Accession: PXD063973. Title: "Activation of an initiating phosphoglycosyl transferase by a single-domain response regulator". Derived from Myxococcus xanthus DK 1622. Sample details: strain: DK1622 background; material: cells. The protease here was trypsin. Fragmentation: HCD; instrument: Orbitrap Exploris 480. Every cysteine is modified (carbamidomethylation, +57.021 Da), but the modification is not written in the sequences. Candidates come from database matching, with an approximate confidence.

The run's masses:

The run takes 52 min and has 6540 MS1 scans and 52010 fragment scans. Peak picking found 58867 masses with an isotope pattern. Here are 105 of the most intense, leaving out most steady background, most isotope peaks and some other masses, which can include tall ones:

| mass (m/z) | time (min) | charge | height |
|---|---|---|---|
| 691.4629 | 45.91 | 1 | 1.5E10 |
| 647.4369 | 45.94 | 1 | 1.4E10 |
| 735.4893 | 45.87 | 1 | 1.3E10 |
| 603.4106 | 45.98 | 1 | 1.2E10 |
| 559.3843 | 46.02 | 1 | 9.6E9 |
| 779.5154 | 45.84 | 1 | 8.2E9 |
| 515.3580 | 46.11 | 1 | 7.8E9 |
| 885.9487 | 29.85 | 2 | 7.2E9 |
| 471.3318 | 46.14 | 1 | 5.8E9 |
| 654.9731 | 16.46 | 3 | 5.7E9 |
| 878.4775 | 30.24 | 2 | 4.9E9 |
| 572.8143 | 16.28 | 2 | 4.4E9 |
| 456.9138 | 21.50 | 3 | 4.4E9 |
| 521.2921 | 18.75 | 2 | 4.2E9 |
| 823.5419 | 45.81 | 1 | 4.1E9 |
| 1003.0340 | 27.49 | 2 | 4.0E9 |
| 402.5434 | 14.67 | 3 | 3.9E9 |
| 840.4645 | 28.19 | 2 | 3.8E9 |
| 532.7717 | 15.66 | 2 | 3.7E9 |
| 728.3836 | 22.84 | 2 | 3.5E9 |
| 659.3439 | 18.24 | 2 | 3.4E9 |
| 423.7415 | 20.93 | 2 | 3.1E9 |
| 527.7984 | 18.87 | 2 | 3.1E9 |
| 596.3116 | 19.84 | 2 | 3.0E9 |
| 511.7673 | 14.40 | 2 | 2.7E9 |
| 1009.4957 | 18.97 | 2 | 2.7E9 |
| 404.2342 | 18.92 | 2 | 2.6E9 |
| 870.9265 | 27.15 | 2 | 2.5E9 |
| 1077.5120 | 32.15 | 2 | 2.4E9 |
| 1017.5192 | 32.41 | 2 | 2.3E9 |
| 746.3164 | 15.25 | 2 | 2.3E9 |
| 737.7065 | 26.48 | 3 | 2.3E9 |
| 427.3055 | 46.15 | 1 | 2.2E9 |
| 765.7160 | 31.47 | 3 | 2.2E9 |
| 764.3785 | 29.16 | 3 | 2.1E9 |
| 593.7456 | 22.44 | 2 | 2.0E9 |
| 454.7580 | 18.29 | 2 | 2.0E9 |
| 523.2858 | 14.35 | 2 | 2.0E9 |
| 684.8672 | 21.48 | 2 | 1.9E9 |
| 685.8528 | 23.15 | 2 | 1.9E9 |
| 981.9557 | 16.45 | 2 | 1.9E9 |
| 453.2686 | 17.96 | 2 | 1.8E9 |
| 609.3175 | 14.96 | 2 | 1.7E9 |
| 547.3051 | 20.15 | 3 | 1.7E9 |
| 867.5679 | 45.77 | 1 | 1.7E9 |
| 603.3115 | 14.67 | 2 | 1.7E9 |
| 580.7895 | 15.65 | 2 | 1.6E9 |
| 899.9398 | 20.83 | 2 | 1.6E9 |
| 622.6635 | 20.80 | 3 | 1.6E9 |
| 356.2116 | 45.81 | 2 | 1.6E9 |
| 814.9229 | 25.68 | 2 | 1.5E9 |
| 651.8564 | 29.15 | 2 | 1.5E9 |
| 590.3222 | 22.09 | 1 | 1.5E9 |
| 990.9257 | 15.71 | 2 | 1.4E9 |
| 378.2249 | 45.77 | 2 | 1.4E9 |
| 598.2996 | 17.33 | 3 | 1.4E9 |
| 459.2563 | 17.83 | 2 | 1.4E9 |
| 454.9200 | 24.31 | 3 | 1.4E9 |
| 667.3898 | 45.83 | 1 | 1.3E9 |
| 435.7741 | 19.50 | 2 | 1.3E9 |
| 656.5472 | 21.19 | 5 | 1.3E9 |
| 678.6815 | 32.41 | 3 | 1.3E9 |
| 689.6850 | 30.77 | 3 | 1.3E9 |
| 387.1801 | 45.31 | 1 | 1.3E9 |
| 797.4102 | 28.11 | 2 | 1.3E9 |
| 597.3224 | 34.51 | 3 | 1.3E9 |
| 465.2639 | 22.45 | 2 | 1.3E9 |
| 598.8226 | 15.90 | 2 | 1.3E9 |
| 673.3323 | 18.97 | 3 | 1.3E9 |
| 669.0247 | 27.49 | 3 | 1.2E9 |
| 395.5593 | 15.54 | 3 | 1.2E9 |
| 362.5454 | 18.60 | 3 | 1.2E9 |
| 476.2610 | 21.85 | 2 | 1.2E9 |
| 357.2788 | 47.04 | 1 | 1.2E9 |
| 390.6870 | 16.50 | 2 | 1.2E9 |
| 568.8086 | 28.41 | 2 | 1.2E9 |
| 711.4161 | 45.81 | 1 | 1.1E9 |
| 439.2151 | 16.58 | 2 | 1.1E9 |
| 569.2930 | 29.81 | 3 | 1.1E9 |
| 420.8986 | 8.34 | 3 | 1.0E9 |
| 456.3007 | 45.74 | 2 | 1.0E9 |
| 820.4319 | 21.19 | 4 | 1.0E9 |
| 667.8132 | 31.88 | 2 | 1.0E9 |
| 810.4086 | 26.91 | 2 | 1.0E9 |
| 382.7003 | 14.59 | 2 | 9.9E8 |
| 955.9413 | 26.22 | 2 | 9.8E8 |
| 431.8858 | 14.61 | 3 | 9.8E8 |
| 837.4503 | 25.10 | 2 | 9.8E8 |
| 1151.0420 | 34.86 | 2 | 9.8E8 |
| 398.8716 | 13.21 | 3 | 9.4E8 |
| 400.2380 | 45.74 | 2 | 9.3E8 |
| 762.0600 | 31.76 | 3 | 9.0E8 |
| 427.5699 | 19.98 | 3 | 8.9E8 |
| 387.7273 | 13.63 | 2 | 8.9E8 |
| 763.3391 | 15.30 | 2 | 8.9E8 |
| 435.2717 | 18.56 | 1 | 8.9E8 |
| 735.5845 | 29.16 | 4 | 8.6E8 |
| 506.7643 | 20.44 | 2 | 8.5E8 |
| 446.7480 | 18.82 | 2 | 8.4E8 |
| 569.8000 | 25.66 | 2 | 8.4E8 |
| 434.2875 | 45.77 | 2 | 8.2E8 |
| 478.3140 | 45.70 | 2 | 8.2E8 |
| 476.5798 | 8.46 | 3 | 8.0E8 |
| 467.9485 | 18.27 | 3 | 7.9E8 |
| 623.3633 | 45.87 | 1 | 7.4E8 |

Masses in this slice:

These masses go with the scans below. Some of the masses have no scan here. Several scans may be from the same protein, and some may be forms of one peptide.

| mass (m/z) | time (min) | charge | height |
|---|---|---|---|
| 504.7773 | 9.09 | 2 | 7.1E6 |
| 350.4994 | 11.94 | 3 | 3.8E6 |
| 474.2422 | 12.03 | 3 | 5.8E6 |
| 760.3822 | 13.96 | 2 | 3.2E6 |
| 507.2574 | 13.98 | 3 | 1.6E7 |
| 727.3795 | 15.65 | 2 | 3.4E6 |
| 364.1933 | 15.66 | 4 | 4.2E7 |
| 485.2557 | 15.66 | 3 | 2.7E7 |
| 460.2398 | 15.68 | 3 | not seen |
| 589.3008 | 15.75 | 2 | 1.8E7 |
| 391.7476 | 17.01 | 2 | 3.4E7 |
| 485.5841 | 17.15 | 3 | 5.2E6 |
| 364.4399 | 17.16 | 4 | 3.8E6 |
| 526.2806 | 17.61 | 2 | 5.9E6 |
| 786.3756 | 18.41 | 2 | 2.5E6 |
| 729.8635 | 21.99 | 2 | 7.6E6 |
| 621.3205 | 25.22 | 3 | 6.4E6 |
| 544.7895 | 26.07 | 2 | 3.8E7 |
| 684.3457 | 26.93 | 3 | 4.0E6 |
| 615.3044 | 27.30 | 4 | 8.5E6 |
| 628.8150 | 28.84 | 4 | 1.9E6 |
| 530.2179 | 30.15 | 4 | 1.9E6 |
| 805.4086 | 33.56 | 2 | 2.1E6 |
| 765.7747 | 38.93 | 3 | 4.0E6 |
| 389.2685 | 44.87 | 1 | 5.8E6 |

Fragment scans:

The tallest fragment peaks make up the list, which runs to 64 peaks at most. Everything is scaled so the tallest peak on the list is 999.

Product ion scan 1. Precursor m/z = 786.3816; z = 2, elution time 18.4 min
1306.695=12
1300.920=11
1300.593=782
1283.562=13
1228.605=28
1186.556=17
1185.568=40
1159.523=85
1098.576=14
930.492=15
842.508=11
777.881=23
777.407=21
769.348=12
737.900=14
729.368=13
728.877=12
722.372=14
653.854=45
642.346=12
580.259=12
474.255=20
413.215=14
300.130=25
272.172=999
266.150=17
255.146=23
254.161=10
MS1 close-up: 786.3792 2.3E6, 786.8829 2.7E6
Assigned peaks:
272.172: y2 +PR
728.877: y13²⁺
1185.568: b11
1300.593: b12 +D
254.161: y2-H2O
255.146: y2-NH3
1283.562: b12-NH3
777.881: precursor-NH3²⁺
Candidate peptides:
1) DANAWAAETVRDPR: about even, 60%
2) something unlisted: about even, 40%

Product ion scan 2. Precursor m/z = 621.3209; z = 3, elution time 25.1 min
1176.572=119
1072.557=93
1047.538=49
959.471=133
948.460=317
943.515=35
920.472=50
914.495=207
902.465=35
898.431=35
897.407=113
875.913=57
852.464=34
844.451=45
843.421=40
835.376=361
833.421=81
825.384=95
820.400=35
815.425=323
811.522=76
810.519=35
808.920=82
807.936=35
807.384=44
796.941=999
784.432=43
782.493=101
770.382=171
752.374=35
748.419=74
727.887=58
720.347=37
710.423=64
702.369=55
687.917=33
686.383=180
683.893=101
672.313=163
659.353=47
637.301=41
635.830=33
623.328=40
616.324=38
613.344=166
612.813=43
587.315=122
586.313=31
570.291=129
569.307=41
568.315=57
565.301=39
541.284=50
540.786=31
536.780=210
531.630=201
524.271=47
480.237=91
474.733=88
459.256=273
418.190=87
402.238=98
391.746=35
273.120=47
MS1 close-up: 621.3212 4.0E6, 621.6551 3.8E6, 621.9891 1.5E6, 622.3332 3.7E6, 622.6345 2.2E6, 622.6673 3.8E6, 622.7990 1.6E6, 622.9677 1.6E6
Assigned peaks:
402.238: y4
459.256: y5 +G
587.315: y6 +Q
686.383: y7 +V
815.425: y8 +E
914.495: y9 +V
672.313: b6
835.376: b7 +Y
418.190: b7²⁺
948.460: b8 +L
474.733: b8²⁺
1047.538: b9 +V
524.271: b9²⁺
1176.572: b10 +E
569.307: y6-H2O
570.291: y6-NH3
770.382: b14-H2O²⁺
807.384: a7
Candidate peptides:
1) DTRPAMYLVEVQGPTGK: almost certain, 99%

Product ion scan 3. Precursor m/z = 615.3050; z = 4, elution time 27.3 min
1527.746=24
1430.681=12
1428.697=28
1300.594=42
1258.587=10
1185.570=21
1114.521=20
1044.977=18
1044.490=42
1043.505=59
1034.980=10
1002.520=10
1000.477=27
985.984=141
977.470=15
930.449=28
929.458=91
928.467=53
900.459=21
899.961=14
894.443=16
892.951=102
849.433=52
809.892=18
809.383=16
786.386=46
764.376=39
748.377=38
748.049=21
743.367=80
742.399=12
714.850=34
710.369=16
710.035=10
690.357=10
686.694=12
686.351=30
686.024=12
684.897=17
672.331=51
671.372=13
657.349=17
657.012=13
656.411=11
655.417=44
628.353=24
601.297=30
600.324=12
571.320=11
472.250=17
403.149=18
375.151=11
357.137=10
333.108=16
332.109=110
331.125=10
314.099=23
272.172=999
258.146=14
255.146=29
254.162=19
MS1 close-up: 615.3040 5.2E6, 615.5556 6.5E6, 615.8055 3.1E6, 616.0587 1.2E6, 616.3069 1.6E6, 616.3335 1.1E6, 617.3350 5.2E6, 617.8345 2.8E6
Assigned peaks:
272.172: y2 +PR
472.250: y8²⁺
786.386: y14²⁺
899.961: y16²⁺ +VK
657.012: y18³⁺ +GI
686.024: y19³⁺ +S
748.049: y21³⁺ +DA
332.109: b3 +TDD
403.149: b4 +A
1258.587: b13
254.162: y2-H2O
255.146: y2-NH3
314.099: b3-H2O
375.151: a4
258.146: SGI internal
331.125: DASG internal
657.349: y18³⁺ M+1
748.377: y21³⁺ M+1
900.459: y16²⁺ M+1
Candidate peptides:
1) TDDASGIVKDANAWAAETVRDPR: highly likely, 90%

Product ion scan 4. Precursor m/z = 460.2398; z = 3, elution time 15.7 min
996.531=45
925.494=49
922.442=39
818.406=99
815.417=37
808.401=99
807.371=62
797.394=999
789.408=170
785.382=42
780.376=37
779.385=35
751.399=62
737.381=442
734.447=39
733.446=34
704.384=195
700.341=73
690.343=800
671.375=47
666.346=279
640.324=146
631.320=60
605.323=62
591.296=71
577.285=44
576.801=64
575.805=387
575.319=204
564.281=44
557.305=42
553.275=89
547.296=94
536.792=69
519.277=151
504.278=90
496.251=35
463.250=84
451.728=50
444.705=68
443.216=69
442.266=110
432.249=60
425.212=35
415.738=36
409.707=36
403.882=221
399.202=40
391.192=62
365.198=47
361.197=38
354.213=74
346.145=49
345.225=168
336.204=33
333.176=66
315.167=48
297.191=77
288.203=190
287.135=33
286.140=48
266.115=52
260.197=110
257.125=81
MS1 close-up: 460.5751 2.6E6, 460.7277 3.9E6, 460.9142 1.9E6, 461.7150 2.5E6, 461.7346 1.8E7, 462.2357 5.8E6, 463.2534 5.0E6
Assigned peaks:
425.212: y3 +SYR
496.251: y4 +A
553.275: y5 +G
700.341: y6 +F
797.394: y7 +P
399.202: y7²⁺
925.494: y8 +K
463.250: y8²⁺
996.531: y9 +A
547.296: y10²⁺ +P
365.198: y10³⁺
575.805: y11²⁺ +G
640.324: y12²⁺ +E
286.140: b3 +VEG
779.385: y7-H2O
780.376: y7-NH3
631.320: y12-H2O²⁺
297.191: PAK internal
354.213: GPAK internal
Candidate peptides:
1) VEGPAKPFGASYR: almost certain, 99%

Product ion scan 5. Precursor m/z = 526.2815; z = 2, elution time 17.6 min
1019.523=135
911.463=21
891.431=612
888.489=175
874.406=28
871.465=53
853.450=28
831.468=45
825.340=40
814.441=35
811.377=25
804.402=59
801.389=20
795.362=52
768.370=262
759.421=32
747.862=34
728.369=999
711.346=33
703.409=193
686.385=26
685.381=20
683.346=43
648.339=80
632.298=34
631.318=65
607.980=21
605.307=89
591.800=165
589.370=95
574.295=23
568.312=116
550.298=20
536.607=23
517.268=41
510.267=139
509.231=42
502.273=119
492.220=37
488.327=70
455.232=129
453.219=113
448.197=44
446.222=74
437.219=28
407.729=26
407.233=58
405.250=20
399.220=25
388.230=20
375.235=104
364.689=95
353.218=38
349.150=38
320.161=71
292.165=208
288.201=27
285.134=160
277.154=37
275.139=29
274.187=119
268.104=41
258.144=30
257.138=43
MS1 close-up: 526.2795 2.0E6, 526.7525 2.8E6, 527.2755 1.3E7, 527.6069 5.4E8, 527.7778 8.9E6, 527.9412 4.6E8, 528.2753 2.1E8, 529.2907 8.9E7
Assigned peaks:
288.201: y2 +LR
375.235: y3 +S
589.370: y5 +TL
703.409: y6 +N
831.468: y7 +Q
888.489: y8 +G
349.150: b3 +YGQ
686.385: y6-NH3
814.441: y7-NH3
407.233: y7-H2O²⁺
871.465: y8-NH3
Candidate peptides:
1) YGQNTLSLR: almost certain, 99%

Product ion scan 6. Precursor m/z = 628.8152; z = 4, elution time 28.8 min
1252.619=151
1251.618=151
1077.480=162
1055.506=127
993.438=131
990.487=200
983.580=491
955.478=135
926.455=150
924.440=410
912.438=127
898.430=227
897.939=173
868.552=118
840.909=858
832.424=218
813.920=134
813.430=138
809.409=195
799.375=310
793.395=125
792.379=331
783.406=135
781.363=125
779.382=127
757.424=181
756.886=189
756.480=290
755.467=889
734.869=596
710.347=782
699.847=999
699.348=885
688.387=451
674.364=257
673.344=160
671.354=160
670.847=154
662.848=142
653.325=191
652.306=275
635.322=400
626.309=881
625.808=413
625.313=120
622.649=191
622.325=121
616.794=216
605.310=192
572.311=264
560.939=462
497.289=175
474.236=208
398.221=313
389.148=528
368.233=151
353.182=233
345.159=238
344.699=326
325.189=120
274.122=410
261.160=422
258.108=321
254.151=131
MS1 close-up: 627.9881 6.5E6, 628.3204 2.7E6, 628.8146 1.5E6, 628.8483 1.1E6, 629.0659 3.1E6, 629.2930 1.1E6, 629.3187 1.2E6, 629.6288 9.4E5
Assigned peaks:
688.387: y5
344.699: y5²⁺
635.322: y10²⁺
670.847: y11²⁺ +A
699.348: y12²⁺ +G
734.869: y13²⁺ +A
792.379: y14²⁺ +D
840.909: y15²⁺ +P
560.939: y15³⁺
897.939: y16²⁺ +N
261.160: b2 +FL
605.310: b5 +LCA
832.424: b7 +LN
671.354: y5-NH3
1251.618: y10-H2O
1252.619: y10-NH3
626.309: y10-H2O²⁺
325.189: LNP internal
345.159: LCA internal
699.847: y12²⁺ M+1
Candidate peptides:
1) FLLCALNPDAGASLEHDPYRPR: highly likely, 90%
Probably mixed in: EHGSIQFYDVGDYLSR, charge 3, m/z 629.30; its peaks: b6 652.306, y5 653.325, y6 710.347, b7 799.375, y7 809.409, y8 924.440

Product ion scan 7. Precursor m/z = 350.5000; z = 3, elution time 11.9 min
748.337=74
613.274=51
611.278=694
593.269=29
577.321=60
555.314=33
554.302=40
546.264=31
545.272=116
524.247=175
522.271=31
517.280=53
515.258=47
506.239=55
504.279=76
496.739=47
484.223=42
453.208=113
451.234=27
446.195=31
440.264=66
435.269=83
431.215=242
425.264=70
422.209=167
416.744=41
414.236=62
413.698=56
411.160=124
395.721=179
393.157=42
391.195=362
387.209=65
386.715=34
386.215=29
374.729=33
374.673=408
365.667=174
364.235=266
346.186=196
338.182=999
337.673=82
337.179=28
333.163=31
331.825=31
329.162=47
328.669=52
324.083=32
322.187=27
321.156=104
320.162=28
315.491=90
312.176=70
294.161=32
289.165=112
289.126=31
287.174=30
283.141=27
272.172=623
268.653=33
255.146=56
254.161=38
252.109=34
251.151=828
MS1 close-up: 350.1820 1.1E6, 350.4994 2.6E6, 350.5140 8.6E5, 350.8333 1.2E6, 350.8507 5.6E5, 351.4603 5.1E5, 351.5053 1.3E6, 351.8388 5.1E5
Assigned peaks:
338.182: y2 +YR
453.208: y3 +D
524.247: y4 +A
611.278: y5 +S
748.337: y6 +H
374.673: y6²⁺
431.215: y7²⁺ +L
496.739: y8²⁺ +M
321.156: y2-NH3
506.239: y4-H2O
593.269: y5-H2O
365.667: y6-H2O²⁺
422.209: y7-H2O²⁺
251.151: LH internal
411.160: HSAD internal
Candidate peptides:
1) GMLHSADYR: almost certain, 99%

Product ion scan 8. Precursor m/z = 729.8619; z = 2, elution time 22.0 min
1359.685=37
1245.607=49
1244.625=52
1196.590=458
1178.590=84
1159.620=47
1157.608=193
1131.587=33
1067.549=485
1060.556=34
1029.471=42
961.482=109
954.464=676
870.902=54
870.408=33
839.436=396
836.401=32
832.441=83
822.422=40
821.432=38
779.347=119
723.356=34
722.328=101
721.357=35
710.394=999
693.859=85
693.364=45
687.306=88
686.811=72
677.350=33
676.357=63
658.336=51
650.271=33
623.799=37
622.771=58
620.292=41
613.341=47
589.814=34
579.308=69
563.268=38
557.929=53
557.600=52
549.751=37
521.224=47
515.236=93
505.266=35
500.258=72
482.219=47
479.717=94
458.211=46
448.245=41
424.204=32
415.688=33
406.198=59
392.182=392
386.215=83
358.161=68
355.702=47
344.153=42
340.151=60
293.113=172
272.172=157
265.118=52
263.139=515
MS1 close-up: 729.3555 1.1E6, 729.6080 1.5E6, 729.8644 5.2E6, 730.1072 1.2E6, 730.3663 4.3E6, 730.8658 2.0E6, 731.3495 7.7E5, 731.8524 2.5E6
Assigned peaks:
272.172: y2 +PR
386.215: y3 +N
500.258: y4 +N
613.341: y5 +L
710.394: y6 +P
355.702: y6²⁺
839.436: y7 +E
954.464: y8 +D
1067.549: y9 +L
1196.590: y10 +E
263.139: b2 +VY
392.182: b3 +E
505.266: b4 +L
620.292: b5 +D
693.364: y6-NH3
821.432: y7-H2O
1178.590: y10-H2O
721.357: precursor-NH3²⁺
265.118: YE-CO internal
293.113: YE internal
340.151: ELD-H2O internal
358.161: ELD internal
406.198: YEL internal
521.224: YELD internal
Candidate peptides:
1) VYELDEPLNNPR: almost certain, 99%

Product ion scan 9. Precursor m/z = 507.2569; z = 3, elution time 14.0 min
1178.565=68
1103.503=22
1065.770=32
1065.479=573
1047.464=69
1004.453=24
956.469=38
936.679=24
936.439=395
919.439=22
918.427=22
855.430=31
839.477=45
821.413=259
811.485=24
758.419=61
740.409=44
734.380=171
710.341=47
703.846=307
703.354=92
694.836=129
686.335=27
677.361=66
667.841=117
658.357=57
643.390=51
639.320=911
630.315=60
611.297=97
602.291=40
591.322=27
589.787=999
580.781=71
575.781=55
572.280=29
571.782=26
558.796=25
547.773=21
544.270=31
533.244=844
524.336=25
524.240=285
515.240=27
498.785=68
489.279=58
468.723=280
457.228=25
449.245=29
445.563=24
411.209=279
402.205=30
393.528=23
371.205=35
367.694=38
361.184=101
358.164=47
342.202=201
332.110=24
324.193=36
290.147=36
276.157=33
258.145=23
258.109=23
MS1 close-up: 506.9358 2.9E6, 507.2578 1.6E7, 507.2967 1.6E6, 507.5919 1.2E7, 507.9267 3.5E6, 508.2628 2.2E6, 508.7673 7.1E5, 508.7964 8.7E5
Assigned peaks:
290.147: y2 +DR
361.184: y3 +A
489.279: y4 +K
677.361: y6 +ST
734.380: y7 +G
367.694: y7²⁺
821.413: y8 +S
411.209: y8²⁺
936.439: y9 +D
468.723: y9²⁺
1065.479: y10 +E
533.244: y10²⁺
1178.565: y11 +I
589.787: y11²⁺
393.528: y11³⁺
639.320: y12²⁺ +V
703.846: y13²⁺ +E
342.202: b3 +LEV
402.205: y8-H2O²⁺
918.427: y9-H2O
1047.464: y10-H2O
524.240: y10-H2O²⁺
580.781: y11-H2O²⁺
630.315: y12-H2O²⁺
694.836: y13-H2O²⁺
324.193: b3-H2O
571.782: b11-NH3²⁺
332.110: EDS internal
358.164: IED internal
457.228: VIED internal
572.280: b11-NH3²⁺ M+1
919.439: y9-H2O M+1
Candidate peptides:
1) LEVIEDSGSTKADR: almost certain, 99%

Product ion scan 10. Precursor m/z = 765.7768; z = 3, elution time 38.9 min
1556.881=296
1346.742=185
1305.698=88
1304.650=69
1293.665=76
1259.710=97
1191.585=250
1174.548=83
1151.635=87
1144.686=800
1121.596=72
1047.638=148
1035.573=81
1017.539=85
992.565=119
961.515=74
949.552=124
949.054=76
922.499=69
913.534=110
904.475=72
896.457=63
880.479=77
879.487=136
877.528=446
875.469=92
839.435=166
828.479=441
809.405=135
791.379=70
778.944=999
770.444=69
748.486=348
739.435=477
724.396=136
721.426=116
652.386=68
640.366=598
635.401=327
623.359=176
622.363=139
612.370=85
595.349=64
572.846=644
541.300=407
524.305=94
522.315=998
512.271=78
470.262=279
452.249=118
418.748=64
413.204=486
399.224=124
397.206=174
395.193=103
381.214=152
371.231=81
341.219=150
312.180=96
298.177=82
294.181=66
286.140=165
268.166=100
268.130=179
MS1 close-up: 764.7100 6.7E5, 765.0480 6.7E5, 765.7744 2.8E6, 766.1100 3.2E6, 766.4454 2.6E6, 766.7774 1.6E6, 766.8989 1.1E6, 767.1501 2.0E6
Assigned peaks:
312.180: y2 +HR
522.315: y4 +PI
635.401: y5 +L
748.486: y6 +L
877.528: y7 +E
1047.638: y9 +GL
1144.686: y10 +P
572.846: y10²⁺
1259.710: y11 +D
1346.742: y12 +S
1556.881: y14 +PL
778.944: y14²⁺
828.479: y15²⁺ +V
913.534: y17²⁺ +AV
949.054: y18²⁺ +A
286.140: b3 +SPT
399.224: b4 +L
470.262: b5 +A
541.300: b6 +A
640.366: b7 +V
739.435: b8 +V
1151.635: b12
1305.698: b14 +PG
268.130: b3-H2O
381.214: b4-H2O
452.249: b5-H2O
622.363: b7-H2O
721.426: b8-H2O
371.231: a4
612.370: a7
268.166: PGL internal
298.177: PLS internal
341.219: AAVV internal
397.206: PGLE internal
413.204: PLSD internal
949.552: y18²⁺ M+1
Candidate peptides:
1) SPTLAAVVPLSDPGLELLPIHR: almost certain, 99%

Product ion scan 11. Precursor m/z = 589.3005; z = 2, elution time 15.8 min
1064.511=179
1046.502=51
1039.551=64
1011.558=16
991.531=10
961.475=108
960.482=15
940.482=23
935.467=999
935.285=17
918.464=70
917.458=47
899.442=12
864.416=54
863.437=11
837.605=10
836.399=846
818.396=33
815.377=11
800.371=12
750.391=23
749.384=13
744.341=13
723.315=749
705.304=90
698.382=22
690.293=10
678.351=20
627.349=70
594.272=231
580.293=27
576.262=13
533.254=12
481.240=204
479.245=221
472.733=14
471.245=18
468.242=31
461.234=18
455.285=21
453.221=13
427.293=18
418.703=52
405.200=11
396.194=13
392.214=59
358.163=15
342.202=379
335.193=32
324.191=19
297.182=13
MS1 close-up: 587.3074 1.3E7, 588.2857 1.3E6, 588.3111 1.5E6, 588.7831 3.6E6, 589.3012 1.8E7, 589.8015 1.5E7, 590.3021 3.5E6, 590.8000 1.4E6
Relative to scan 9, the neutral mass is about 342.16 Da lighter. Recurring here: that scan's b3. Shifted by that mass: that scan's y6 to 335.193 (y3 here), y7 to 392.214 (y4 here), y8 to 479.245 (y5 here), y9 to 594.272 (y6 here), y10 to 723.315 (y7 here).
Assigned peaks:
335.193: y3 +STK
392.214: y4 +G
479.245: y5 +S
594.272: y6 +D
723.315: y7 +E
836.399: y8 +I
418.703: y8²⁺
935.467: y9 +V
468.242: y9²⁺
1064.511: y10 +E
342.202: b3 +LEV
455.285: b4 +I
461.234: y5-H2O
576.262: y6-H2O
705.304: y7-H2O
818.396: y8-H2O
917.458: y9-H2O
1046.502: y10-H2O
324.191: b3-H2O
427.293: a4
580.293: precursor-H2O²⁺
358.163: IED internal
471.245: EVIE internal
Candidate peptides:
1) LEVIEDSGSTK: almost certain, 99%

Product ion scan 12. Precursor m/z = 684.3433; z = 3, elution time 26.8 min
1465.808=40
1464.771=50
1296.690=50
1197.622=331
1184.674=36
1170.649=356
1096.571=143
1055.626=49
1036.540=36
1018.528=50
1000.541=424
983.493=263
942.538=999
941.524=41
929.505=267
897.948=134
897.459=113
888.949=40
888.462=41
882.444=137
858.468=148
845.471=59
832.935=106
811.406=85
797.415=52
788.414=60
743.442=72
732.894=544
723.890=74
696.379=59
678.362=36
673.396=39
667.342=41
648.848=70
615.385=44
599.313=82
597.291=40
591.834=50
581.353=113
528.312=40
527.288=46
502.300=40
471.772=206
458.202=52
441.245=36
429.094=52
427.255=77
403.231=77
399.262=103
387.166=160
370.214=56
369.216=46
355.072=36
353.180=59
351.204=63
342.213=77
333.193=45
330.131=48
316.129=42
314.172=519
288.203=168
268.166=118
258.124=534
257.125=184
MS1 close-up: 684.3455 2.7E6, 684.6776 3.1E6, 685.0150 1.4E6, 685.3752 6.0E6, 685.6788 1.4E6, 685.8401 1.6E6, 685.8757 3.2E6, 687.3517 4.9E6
Assigned peaks:
288.203: y2 +LR
581.353: y5 +HGV
696.379: y6 +D
811.406: y7 +D
882.444: y8 +A
983.493: y9 +T
1096.571: y10 +L
1197.622: y11 +T
599.313: y11²⁺
1296.690: y12 +V
648.848: y12²⁺
1464.771: y14 +PA
732.894: y14²⁺
797.415: y15²⁺ +E
832.935: y16²⁺ +A
897.459: y17²⁺ +E
258.124: b2 +AW
387.166: b3 +E
458.202: b4 +A
678.362: y6-H2O
723.890: y14-H2O²⁺
788.414: y15-H2O²⁺
888.949: y17-NH3²⁺
268.166: PAV internal
316.129: WE internal
330.131: EAE internal
369.216: PAVT internal
Candidate peptides:
1) AWEAEPAVTLTADDHGVLR: almost certain, 99%

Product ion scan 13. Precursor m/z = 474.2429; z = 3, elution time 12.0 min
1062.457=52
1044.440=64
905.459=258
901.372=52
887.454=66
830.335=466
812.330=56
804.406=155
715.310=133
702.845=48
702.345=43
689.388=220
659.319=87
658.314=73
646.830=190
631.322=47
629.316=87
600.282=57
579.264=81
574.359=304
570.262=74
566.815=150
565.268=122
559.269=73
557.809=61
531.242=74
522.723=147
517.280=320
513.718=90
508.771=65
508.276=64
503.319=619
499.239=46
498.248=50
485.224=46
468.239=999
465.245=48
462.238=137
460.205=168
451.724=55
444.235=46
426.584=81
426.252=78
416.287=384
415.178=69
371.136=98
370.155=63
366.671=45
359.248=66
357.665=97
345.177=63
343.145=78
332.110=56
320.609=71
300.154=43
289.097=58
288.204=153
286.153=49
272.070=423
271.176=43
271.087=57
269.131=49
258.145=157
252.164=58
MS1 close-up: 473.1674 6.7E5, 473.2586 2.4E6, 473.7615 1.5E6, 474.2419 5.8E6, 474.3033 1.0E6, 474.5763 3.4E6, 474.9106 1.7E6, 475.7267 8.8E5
Assigned peaks:
416.287: y4
503.319: y5 +S
252.164: y5²⁺
574.359: y6 +A
689.388: y7 +D
804.406: y8 +D
905.459: y9 +T
517.280: y10²⁺ +K
566.815: y11²⁺ +V
646.830: y12²⁺ +C
289.097: b2 +QC
366.671: b6²⁺
1062.457: b10
887.454: y9-H2O
508.276: y10-H2O²⁺
508.771: y10-NH3²⁺
557.809: y11-H2O²⁺
271.087: b2-H2O
272.070: b2-NH3
370.155: b3-H2O
371.136: b3-NH3
498.248: b4-H2O
499.239: b4-NH3
600.282: b5-NH3
300.154: b5-H2O²⁺
715.310: b6-NH3
357.665: b6-H2O²⁺
830.335: b7-NH3
415.178: b7-H2O²⁺
901.372: b8-NH3
1044.440: b10-H2O
522.723: b10-H2O²⁺
579.264: b11-H2O²⁺
468.239: precursor-H2O³⁺
258.145: SGI internal
332.110: TDD internal
345.177: KTD internal
460.205: KTDD internal
Candidate peptides:
1) QCVKTDDASGIVK: almost certain, 99%

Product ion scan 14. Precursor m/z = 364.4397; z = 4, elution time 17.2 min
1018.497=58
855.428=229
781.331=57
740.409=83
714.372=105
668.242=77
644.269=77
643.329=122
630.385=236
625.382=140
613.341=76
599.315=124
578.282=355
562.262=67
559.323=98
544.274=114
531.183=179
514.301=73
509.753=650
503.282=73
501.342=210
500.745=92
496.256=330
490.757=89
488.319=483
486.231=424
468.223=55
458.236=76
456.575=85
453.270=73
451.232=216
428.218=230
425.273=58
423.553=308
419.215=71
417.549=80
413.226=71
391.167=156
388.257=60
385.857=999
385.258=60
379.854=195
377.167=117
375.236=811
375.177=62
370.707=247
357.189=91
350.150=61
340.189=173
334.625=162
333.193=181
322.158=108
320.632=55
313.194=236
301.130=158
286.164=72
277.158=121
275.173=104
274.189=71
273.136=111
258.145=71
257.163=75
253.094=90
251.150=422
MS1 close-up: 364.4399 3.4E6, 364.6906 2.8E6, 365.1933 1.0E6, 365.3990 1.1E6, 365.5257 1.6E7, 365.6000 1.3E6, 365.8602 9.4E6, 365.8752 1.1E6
Assigned peaks:
274.189: y2 +VR
375.236: y3 +T
488.319: y4 +I
625.382: y5 +H
313.194: y5²⁺
740.409: y6 +D
370.707: y6²⁺
855.428: y7 +N[+0.9840]
428.218: y7²⁺
1018.497: y8 +Y
509.753: y8²⁺
578.282: y9²⁺ +H
385.857: y9³⁺
423.553: y10³⁺ +I
456.575: y11³⁺ +V
257.163: y2-NH3
419.215: y7-H2O²⁺
500.745: y8-H2O²⁺
251.150: IH internal
253.094: DH internal
273.136: HY-CO internal
301.130: HY internal
531.183: HYN[+0.9840]D internal
Candidate peptides:
1) SVIHYN[+0.9840]DHITVR: almost certain, 99%

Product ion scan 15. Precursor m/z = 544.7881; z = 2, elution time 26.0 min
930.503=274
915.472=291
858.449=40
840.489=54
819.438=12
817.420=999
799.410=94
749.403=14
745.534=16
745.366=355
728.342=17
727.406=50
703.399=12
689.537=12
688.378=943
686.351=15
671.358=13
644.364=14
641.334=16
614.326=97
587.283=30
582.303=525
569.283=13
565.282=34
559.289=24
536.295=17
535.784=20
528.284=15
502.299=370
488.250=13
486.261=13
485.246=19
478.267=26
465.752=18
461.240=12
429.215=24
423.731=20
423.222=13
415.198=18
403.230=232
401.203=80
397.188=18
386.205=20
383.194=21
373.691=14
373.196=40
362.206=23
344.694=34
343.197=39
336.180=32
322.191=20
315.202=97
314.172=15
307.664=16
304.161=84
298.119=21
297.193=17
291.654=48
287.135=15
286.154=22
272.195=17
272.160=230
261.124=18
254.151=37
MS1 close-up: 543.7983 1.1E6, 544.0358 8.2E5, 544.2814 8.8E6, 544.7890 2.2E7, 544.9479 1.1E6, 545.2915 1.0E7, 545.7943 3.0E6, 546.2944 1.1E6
Assigned peaks:
304.161: y2 +ER
403.230: y3 +V
502.299: y4 +V
688.378: y5 +W
344.694: y5²⁺
817.420: y6 +E
930.503: y7 +I
465.752: y7²⁺
272.160: b3 +SAI
401.203: b4 +E
587.283: b5 +W
686.351: b6 +V
286.154: y2-H2O
287.135: y2-NH3
386.205: y3-NH3
336.180: y5-NH3²⁺
799.410: y6-H2O
254.151: b3-H2O
383.194: b4-H2O
559.289: a5
535.784: precursor-H2O²⁺
314.172: AIE internal
397.188: EWV-H2O internal
415.198: EWV internal
429.215: IEW internal
528.284: IEWV internal
Candidate peptides:
1) SAIEWVVER: almost certain, 99%

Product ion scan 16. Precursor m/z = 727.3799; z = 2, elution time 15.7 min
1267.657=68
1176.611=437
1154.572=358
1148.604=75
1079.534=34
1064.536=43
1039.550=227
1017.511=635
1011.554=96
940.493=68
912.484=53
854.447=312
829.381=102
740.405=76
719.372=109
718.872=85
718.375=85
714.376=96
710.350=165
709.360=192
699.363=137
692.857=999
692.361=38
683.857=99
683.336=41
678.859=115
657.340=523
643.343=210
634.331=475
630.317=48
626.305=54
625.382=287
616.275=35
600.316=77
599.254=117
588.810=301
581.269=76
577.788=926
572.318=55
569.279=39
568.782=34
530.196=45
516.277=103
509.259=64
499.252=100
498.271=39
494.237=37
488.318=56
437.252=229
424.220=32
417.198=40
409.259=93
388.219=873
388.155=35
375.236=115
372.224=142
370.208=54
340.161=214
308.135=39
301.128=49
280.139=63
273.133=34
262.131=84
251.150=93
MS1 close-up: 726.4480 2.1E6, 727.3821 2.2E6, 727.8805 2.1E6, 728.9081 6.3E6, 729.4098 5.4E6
Relative to scan 14, this peptide measures about 0.98 Da lighter. Recurring here: that scan's y3, y4, y5 and y6. Moved by the same mass, divided by the ion's charge: scan 14's y7 to 854.447, y8 to 1017.511, y8²⁺ to 509.259, y9²⁺ to 577.788.
Assigned peaks:
375.236: y3 +TVR
488.318: y4 +I
625.382: y5 +H
740.405: y6 +D
854.447: y7 +N
1017.511: y8 +Y
509.259: y8²⁺
1154.572: y9 +H
577.788: y9²⁺
1267.657: y10 +I
634.331: y10²⁺
683.857: y11²⁺ +V
437.252: b4
600.316: b5 +Y
829.381: b7 +ND
1079.534: b9 +HI
568.782: y9-H2O²⁺
569.279: y9-NH3²⁺
409.259: a4
572.318: a5
718.375: precursor-H2O²⁺
718.872: precursor-NH3²⁺
530.196: HYND internal
719.372: precursor-NH3²⁺ M+1
Candidate peptides:
1) SVIHYNDHITVR: almost certain, 99%

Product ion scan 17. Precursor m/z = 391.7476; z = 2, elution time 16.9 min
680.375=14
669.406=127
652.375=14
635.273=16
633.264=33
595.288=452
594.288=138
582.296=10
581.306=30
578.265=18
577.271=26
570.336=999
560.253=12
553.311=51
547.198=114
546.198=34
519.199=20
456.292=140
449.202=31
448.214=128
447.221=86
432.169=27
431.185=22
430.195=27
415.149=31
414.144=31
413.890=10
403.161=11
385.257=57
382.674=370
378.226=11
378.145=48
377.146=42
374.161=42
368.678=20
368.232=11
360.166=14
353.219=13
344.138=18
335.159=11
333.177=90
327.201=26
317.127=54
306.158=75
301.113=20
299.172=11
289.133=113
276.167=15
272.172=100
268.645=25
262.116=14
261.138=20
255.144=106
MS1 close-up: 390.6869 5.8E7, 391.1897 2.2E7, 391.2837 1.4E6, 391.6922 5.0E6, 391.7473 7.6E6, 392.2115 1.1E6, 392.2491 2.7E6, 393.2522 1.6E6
Assigned peaks:
272.172: y2 +PR
385.257: y3 +L
456.292: y4 +A
570.336: y5 +N
669.406: y6 +V
327.201: b3 +LVN
255.144: y2-NH3
368.232: y3-NH3
553.311: y5-NH3
652.375: y6-NH3
299.172: NAL internal
Candidate peptides:
1) LVNALPR: almost certain, 99%

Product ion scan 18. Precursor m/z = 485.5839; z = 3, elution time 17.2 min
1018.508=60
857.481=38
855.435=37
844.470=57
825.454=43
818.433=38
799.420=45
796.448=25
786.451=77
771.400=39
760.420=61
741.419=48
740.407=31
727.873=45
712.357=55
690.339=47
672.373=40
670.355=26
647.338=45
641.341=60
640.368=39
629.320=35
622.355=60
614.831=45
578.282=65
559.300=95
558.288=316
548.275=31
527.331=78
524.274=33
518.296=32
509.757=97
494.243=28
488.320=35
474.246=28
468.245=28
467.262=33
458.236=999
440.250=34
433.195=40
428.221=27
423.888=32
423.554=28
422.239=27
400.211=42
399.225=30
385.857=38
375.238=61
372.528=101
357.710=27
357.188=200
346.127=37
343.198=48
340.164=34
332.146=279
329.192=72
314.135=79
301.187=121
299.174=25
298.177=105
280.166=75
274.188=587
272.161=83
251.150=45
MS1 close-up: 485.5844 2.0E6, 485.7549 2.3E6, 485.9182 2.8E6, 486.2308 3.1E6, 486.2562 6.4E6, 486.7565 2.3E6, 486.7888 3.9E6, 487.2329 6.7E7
Same neutral mass as scan 14, at another charge and at about the same time. The peaks in common include that scan's y6, y7, y7²⁺, y8, y8²⁺, y9²⁺, y9³⁺ and y10³⁺.
Assigned peaks:
274.188: y2 +VR
375.238: y3 +T
488.320: y4 +I
740.407: y6 +DH
855.435: y7 +N[+0.9840]
428.221: y7²⁺
1018.508: y8 +Y
509.757: y8²⁺
578.282: y9²⁺ +H
385.857: y9³⁺
423.554: y10³⁺ +I
727.873: precursor²⁺
423.888: y10³⁺ M+1
Candidate peptides:
1) SVIHYN[+0.9840]DHITVR: almost certain, 99%

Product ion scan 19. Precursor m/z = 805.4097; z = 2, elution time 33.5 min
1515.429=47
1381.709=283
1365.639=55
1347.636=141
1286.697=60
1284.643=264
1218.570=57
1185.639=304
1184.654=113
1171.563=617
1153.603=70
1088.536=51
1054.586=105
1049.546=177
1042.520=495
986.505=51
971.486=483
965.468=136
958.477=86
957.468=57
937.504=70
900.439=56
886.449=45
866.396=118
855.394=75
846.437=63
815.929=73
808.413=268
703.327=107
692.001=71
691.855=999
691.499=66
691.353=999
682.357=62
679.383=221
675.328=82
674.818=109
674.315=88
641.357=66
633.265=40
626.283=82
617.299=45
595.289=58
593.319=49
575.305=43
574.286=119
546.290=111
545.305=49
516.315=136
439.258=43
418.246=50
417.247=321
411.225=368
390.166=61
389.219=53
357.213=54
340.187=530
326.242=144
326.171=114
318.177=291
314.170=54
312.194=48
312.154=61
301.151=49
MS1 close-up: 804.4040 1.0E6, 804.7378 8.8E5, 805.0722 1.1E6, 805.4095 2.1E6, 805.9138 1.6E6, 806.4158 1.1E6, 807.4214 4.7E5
Assigned peaks:
318.177: y3 +NGK
417.247: y4 +V
516.315: y5 +V
679.383: y6 +Y
808.413: y7 +E
971.486: y8 +Y
1042.520: y9 +A
1171.563: y10 +E
1284.643: y11 +L
1381.709: y12 +P
691.353: y12²⁺
326.171: b3 +DIP
439.258: b4 +L
301.151: y3-NH3
682.357: y12-H2O²⁺
314.170: LEA internal
340.187: PLE internal
411.225: PLEA internal
574.286: PLEAY internal
703.327: PLEAYE internal
691.855: y12²⁺ M+1
Candidate peptides:
1) DIPLEAYEYVVNGK: almost certain, 99%

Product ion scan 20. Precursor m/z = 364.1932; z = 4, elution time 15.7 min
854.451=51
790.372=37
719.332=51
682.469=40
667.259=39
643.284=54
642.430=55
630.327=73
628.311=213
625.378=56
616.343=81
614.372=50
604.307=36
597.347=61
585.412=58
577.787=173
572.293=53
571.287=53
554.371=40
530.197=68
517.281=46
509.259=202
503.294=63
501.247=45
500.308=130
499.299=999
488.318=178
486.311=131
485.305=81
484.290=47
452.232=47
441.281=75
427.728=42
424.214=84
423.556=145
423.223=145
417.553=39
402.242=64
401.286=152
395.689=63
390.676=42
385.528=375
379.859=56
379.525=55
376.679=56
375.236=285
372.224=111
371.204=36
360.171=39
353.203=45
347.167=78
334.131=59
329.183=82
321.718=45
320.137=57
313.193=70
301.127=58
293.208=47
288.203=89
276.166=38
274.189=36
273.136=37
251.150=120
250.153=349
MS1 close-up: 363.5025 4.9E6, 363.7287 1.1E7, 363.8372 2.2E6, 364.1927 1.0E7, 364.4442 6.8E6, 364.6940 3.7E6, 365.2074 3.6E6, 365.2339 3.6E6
Same neutral mass as scan 16, at another charge and at about the same time. Recurring here: that scan's y3, y4, y5, y7, y8²⁺ and y9²⁺.
Assigned peaks:
274.189: y2 +VR
375.236: y3 +T
488.318: y4 +I
625.378: y5 +H
313.193: y5²⁺
854.451: y7 +ND
427.728: y7²⁺
509.259: y8²⁺ +Y
577.787: y9²⁺ +H
385.528: y9³⁺
423.223: y10³⁺ +I
530.197: HYND internal
423.556: y10³⁺ M+1
Candidate peptides:
1) SVIHYNDHITVR: almost certain, 99%

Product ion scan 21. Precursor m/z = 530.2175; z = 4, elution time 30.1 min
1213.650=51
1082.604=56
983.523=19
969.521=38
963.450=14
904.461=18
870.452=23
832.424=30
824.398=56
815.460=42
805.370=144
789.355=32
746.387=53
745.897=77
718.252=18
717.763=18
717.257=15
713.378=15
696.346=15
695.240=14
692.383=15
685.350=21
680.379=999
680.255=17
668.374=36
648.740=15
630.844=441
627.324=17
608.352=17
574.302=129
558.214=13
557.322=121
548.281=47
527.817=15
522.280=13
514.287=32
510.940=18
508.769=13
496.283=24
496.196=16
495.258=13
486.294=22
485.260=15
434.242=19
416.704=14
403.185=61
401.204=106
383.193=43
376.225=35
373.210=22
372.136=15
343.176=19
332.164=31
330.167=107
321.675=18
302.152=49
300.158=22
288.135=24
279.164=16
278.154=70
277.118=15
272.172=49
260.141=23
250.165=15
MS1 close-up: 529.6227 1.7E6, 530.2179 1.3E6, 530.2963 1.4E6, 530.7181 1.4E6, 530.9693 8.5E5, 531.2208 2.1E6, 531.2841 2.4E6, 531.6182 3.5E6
Assigned peaks: no ion series assigned
Candidate peptides: no reliable match

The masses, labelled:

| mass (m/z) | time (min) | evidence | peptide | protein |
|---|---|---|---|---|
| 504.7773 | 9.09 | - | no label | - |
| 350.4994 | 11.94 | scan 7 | GMLHSADYR | Restriction/modification enzyme (Q1DBB9) |
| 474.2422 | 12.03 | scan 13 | QCVKTDDASGIVK | Restriction/modification enzyme (Q1DBB9) |
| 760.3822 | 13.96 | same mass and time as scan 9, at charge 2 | LEVIEDSGSTKADR | Restriction/modification enzyme (Q1DBB9) |
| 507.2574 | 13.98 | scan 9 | LEVIEDSGSTKADR | Restriction/modification enzyme (Q1DBB9) |
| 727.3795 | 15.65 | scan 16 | SVIHYNDHITVR | Restriction/modification enzyme (Q1DBB9) |
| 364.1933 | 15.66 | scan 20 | SVIHYNDHITVR | Restriction/modification enzyme (Q1DBB9) |
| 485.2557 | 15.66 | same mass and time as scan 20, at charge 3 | SVIHYNDHITVR | Restriction/modification enzyme (Q1DBB9) |
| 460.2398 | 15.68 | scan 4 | VEGPAKPFGASYR | Restriction/modification enzyme (Q1DBB9) |
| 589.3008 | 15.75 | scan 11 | LEVIEDSGSTK | Restriction/modification enzyme (Q1DBB9) |
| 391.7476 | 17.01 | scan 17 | LVNALPR | Restriction/modification enzyme (Q1DBB9) |
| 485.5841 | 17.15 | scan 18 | SVIHYN[+0.9840]DHITVR | Restriction/modification enzyme (Q1DBB9) |
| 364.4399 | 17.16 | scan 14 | SVIHYN[+0.9840]DHITVR | Restriction/modification enzyme (Q1DBB9) |
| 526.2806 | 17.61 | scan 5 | YGQNTLSLR | DUF1015 domain-containing protein (Q1D4W5) |
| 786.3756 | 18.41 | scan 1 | DANAWAAETVRDPR (uncertain) | Restriction/modification enzyme (Q1DBB9), if the peptide is right |
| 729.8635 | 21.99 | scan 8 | VYELDEPLNNPR | DUF1015 domain-containing protein (Q1D4W5) |
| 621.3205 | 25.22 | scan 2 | DTRPAMYLVEVQGPTGK | DUF1015 domain-containing protein (Q1D4W5) |
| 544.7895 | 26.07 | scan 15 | SAIEWVVER | Restriction/modification enzyme (Q1DBB9) |
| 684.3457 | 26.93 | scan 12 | AWEAEPAVTLTADDHGVLR | DUF1015 domain-containing protein (Q1D4W5) |
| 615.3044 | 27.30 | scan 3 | TDDASGIVKDANAWAAETVRDPR | Restriction/modification enzyme (Q1DBB9) |
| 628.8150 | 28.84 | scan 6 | FLLCALNPDAGASLEHDPYRPR | DUF1015 domain-containing protein (Q1D4W5) |
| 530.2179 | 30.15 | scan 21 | no label | - |
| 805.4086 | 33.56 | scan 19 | DIPLEAYEYVVNGK | Restriction/modification enzyme (Q1DBB9) |
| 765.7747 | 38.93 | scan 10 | SPTLAAVVPLSDPGLELLPIHR | DUF1015 domain-containing protein (Q1D4W5) |
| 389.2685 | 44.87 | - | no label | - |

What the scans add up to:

- Scans 2, 5, 6, 8, 10 and 12: 6 peptides of DUF1015 domain-containing protein (MXAN_4133, Q1D4W5). These scans cover residues 74-90, 98-138, 156-164, 194-215 and 238-249 of its 394 residues.
- Scans 3, 4, 7, 9, 11, 13, 14, 15, 16, 17, 18, 19 and 20: 10 peptides of Restriction/modification enzyme (MXAN_1808, Q1DBB9). These scans cover residues 1469-1477, 1527-1539, 1552-1613 and 1632-1652 of its 1656 residues. Scan 1 may belong here too.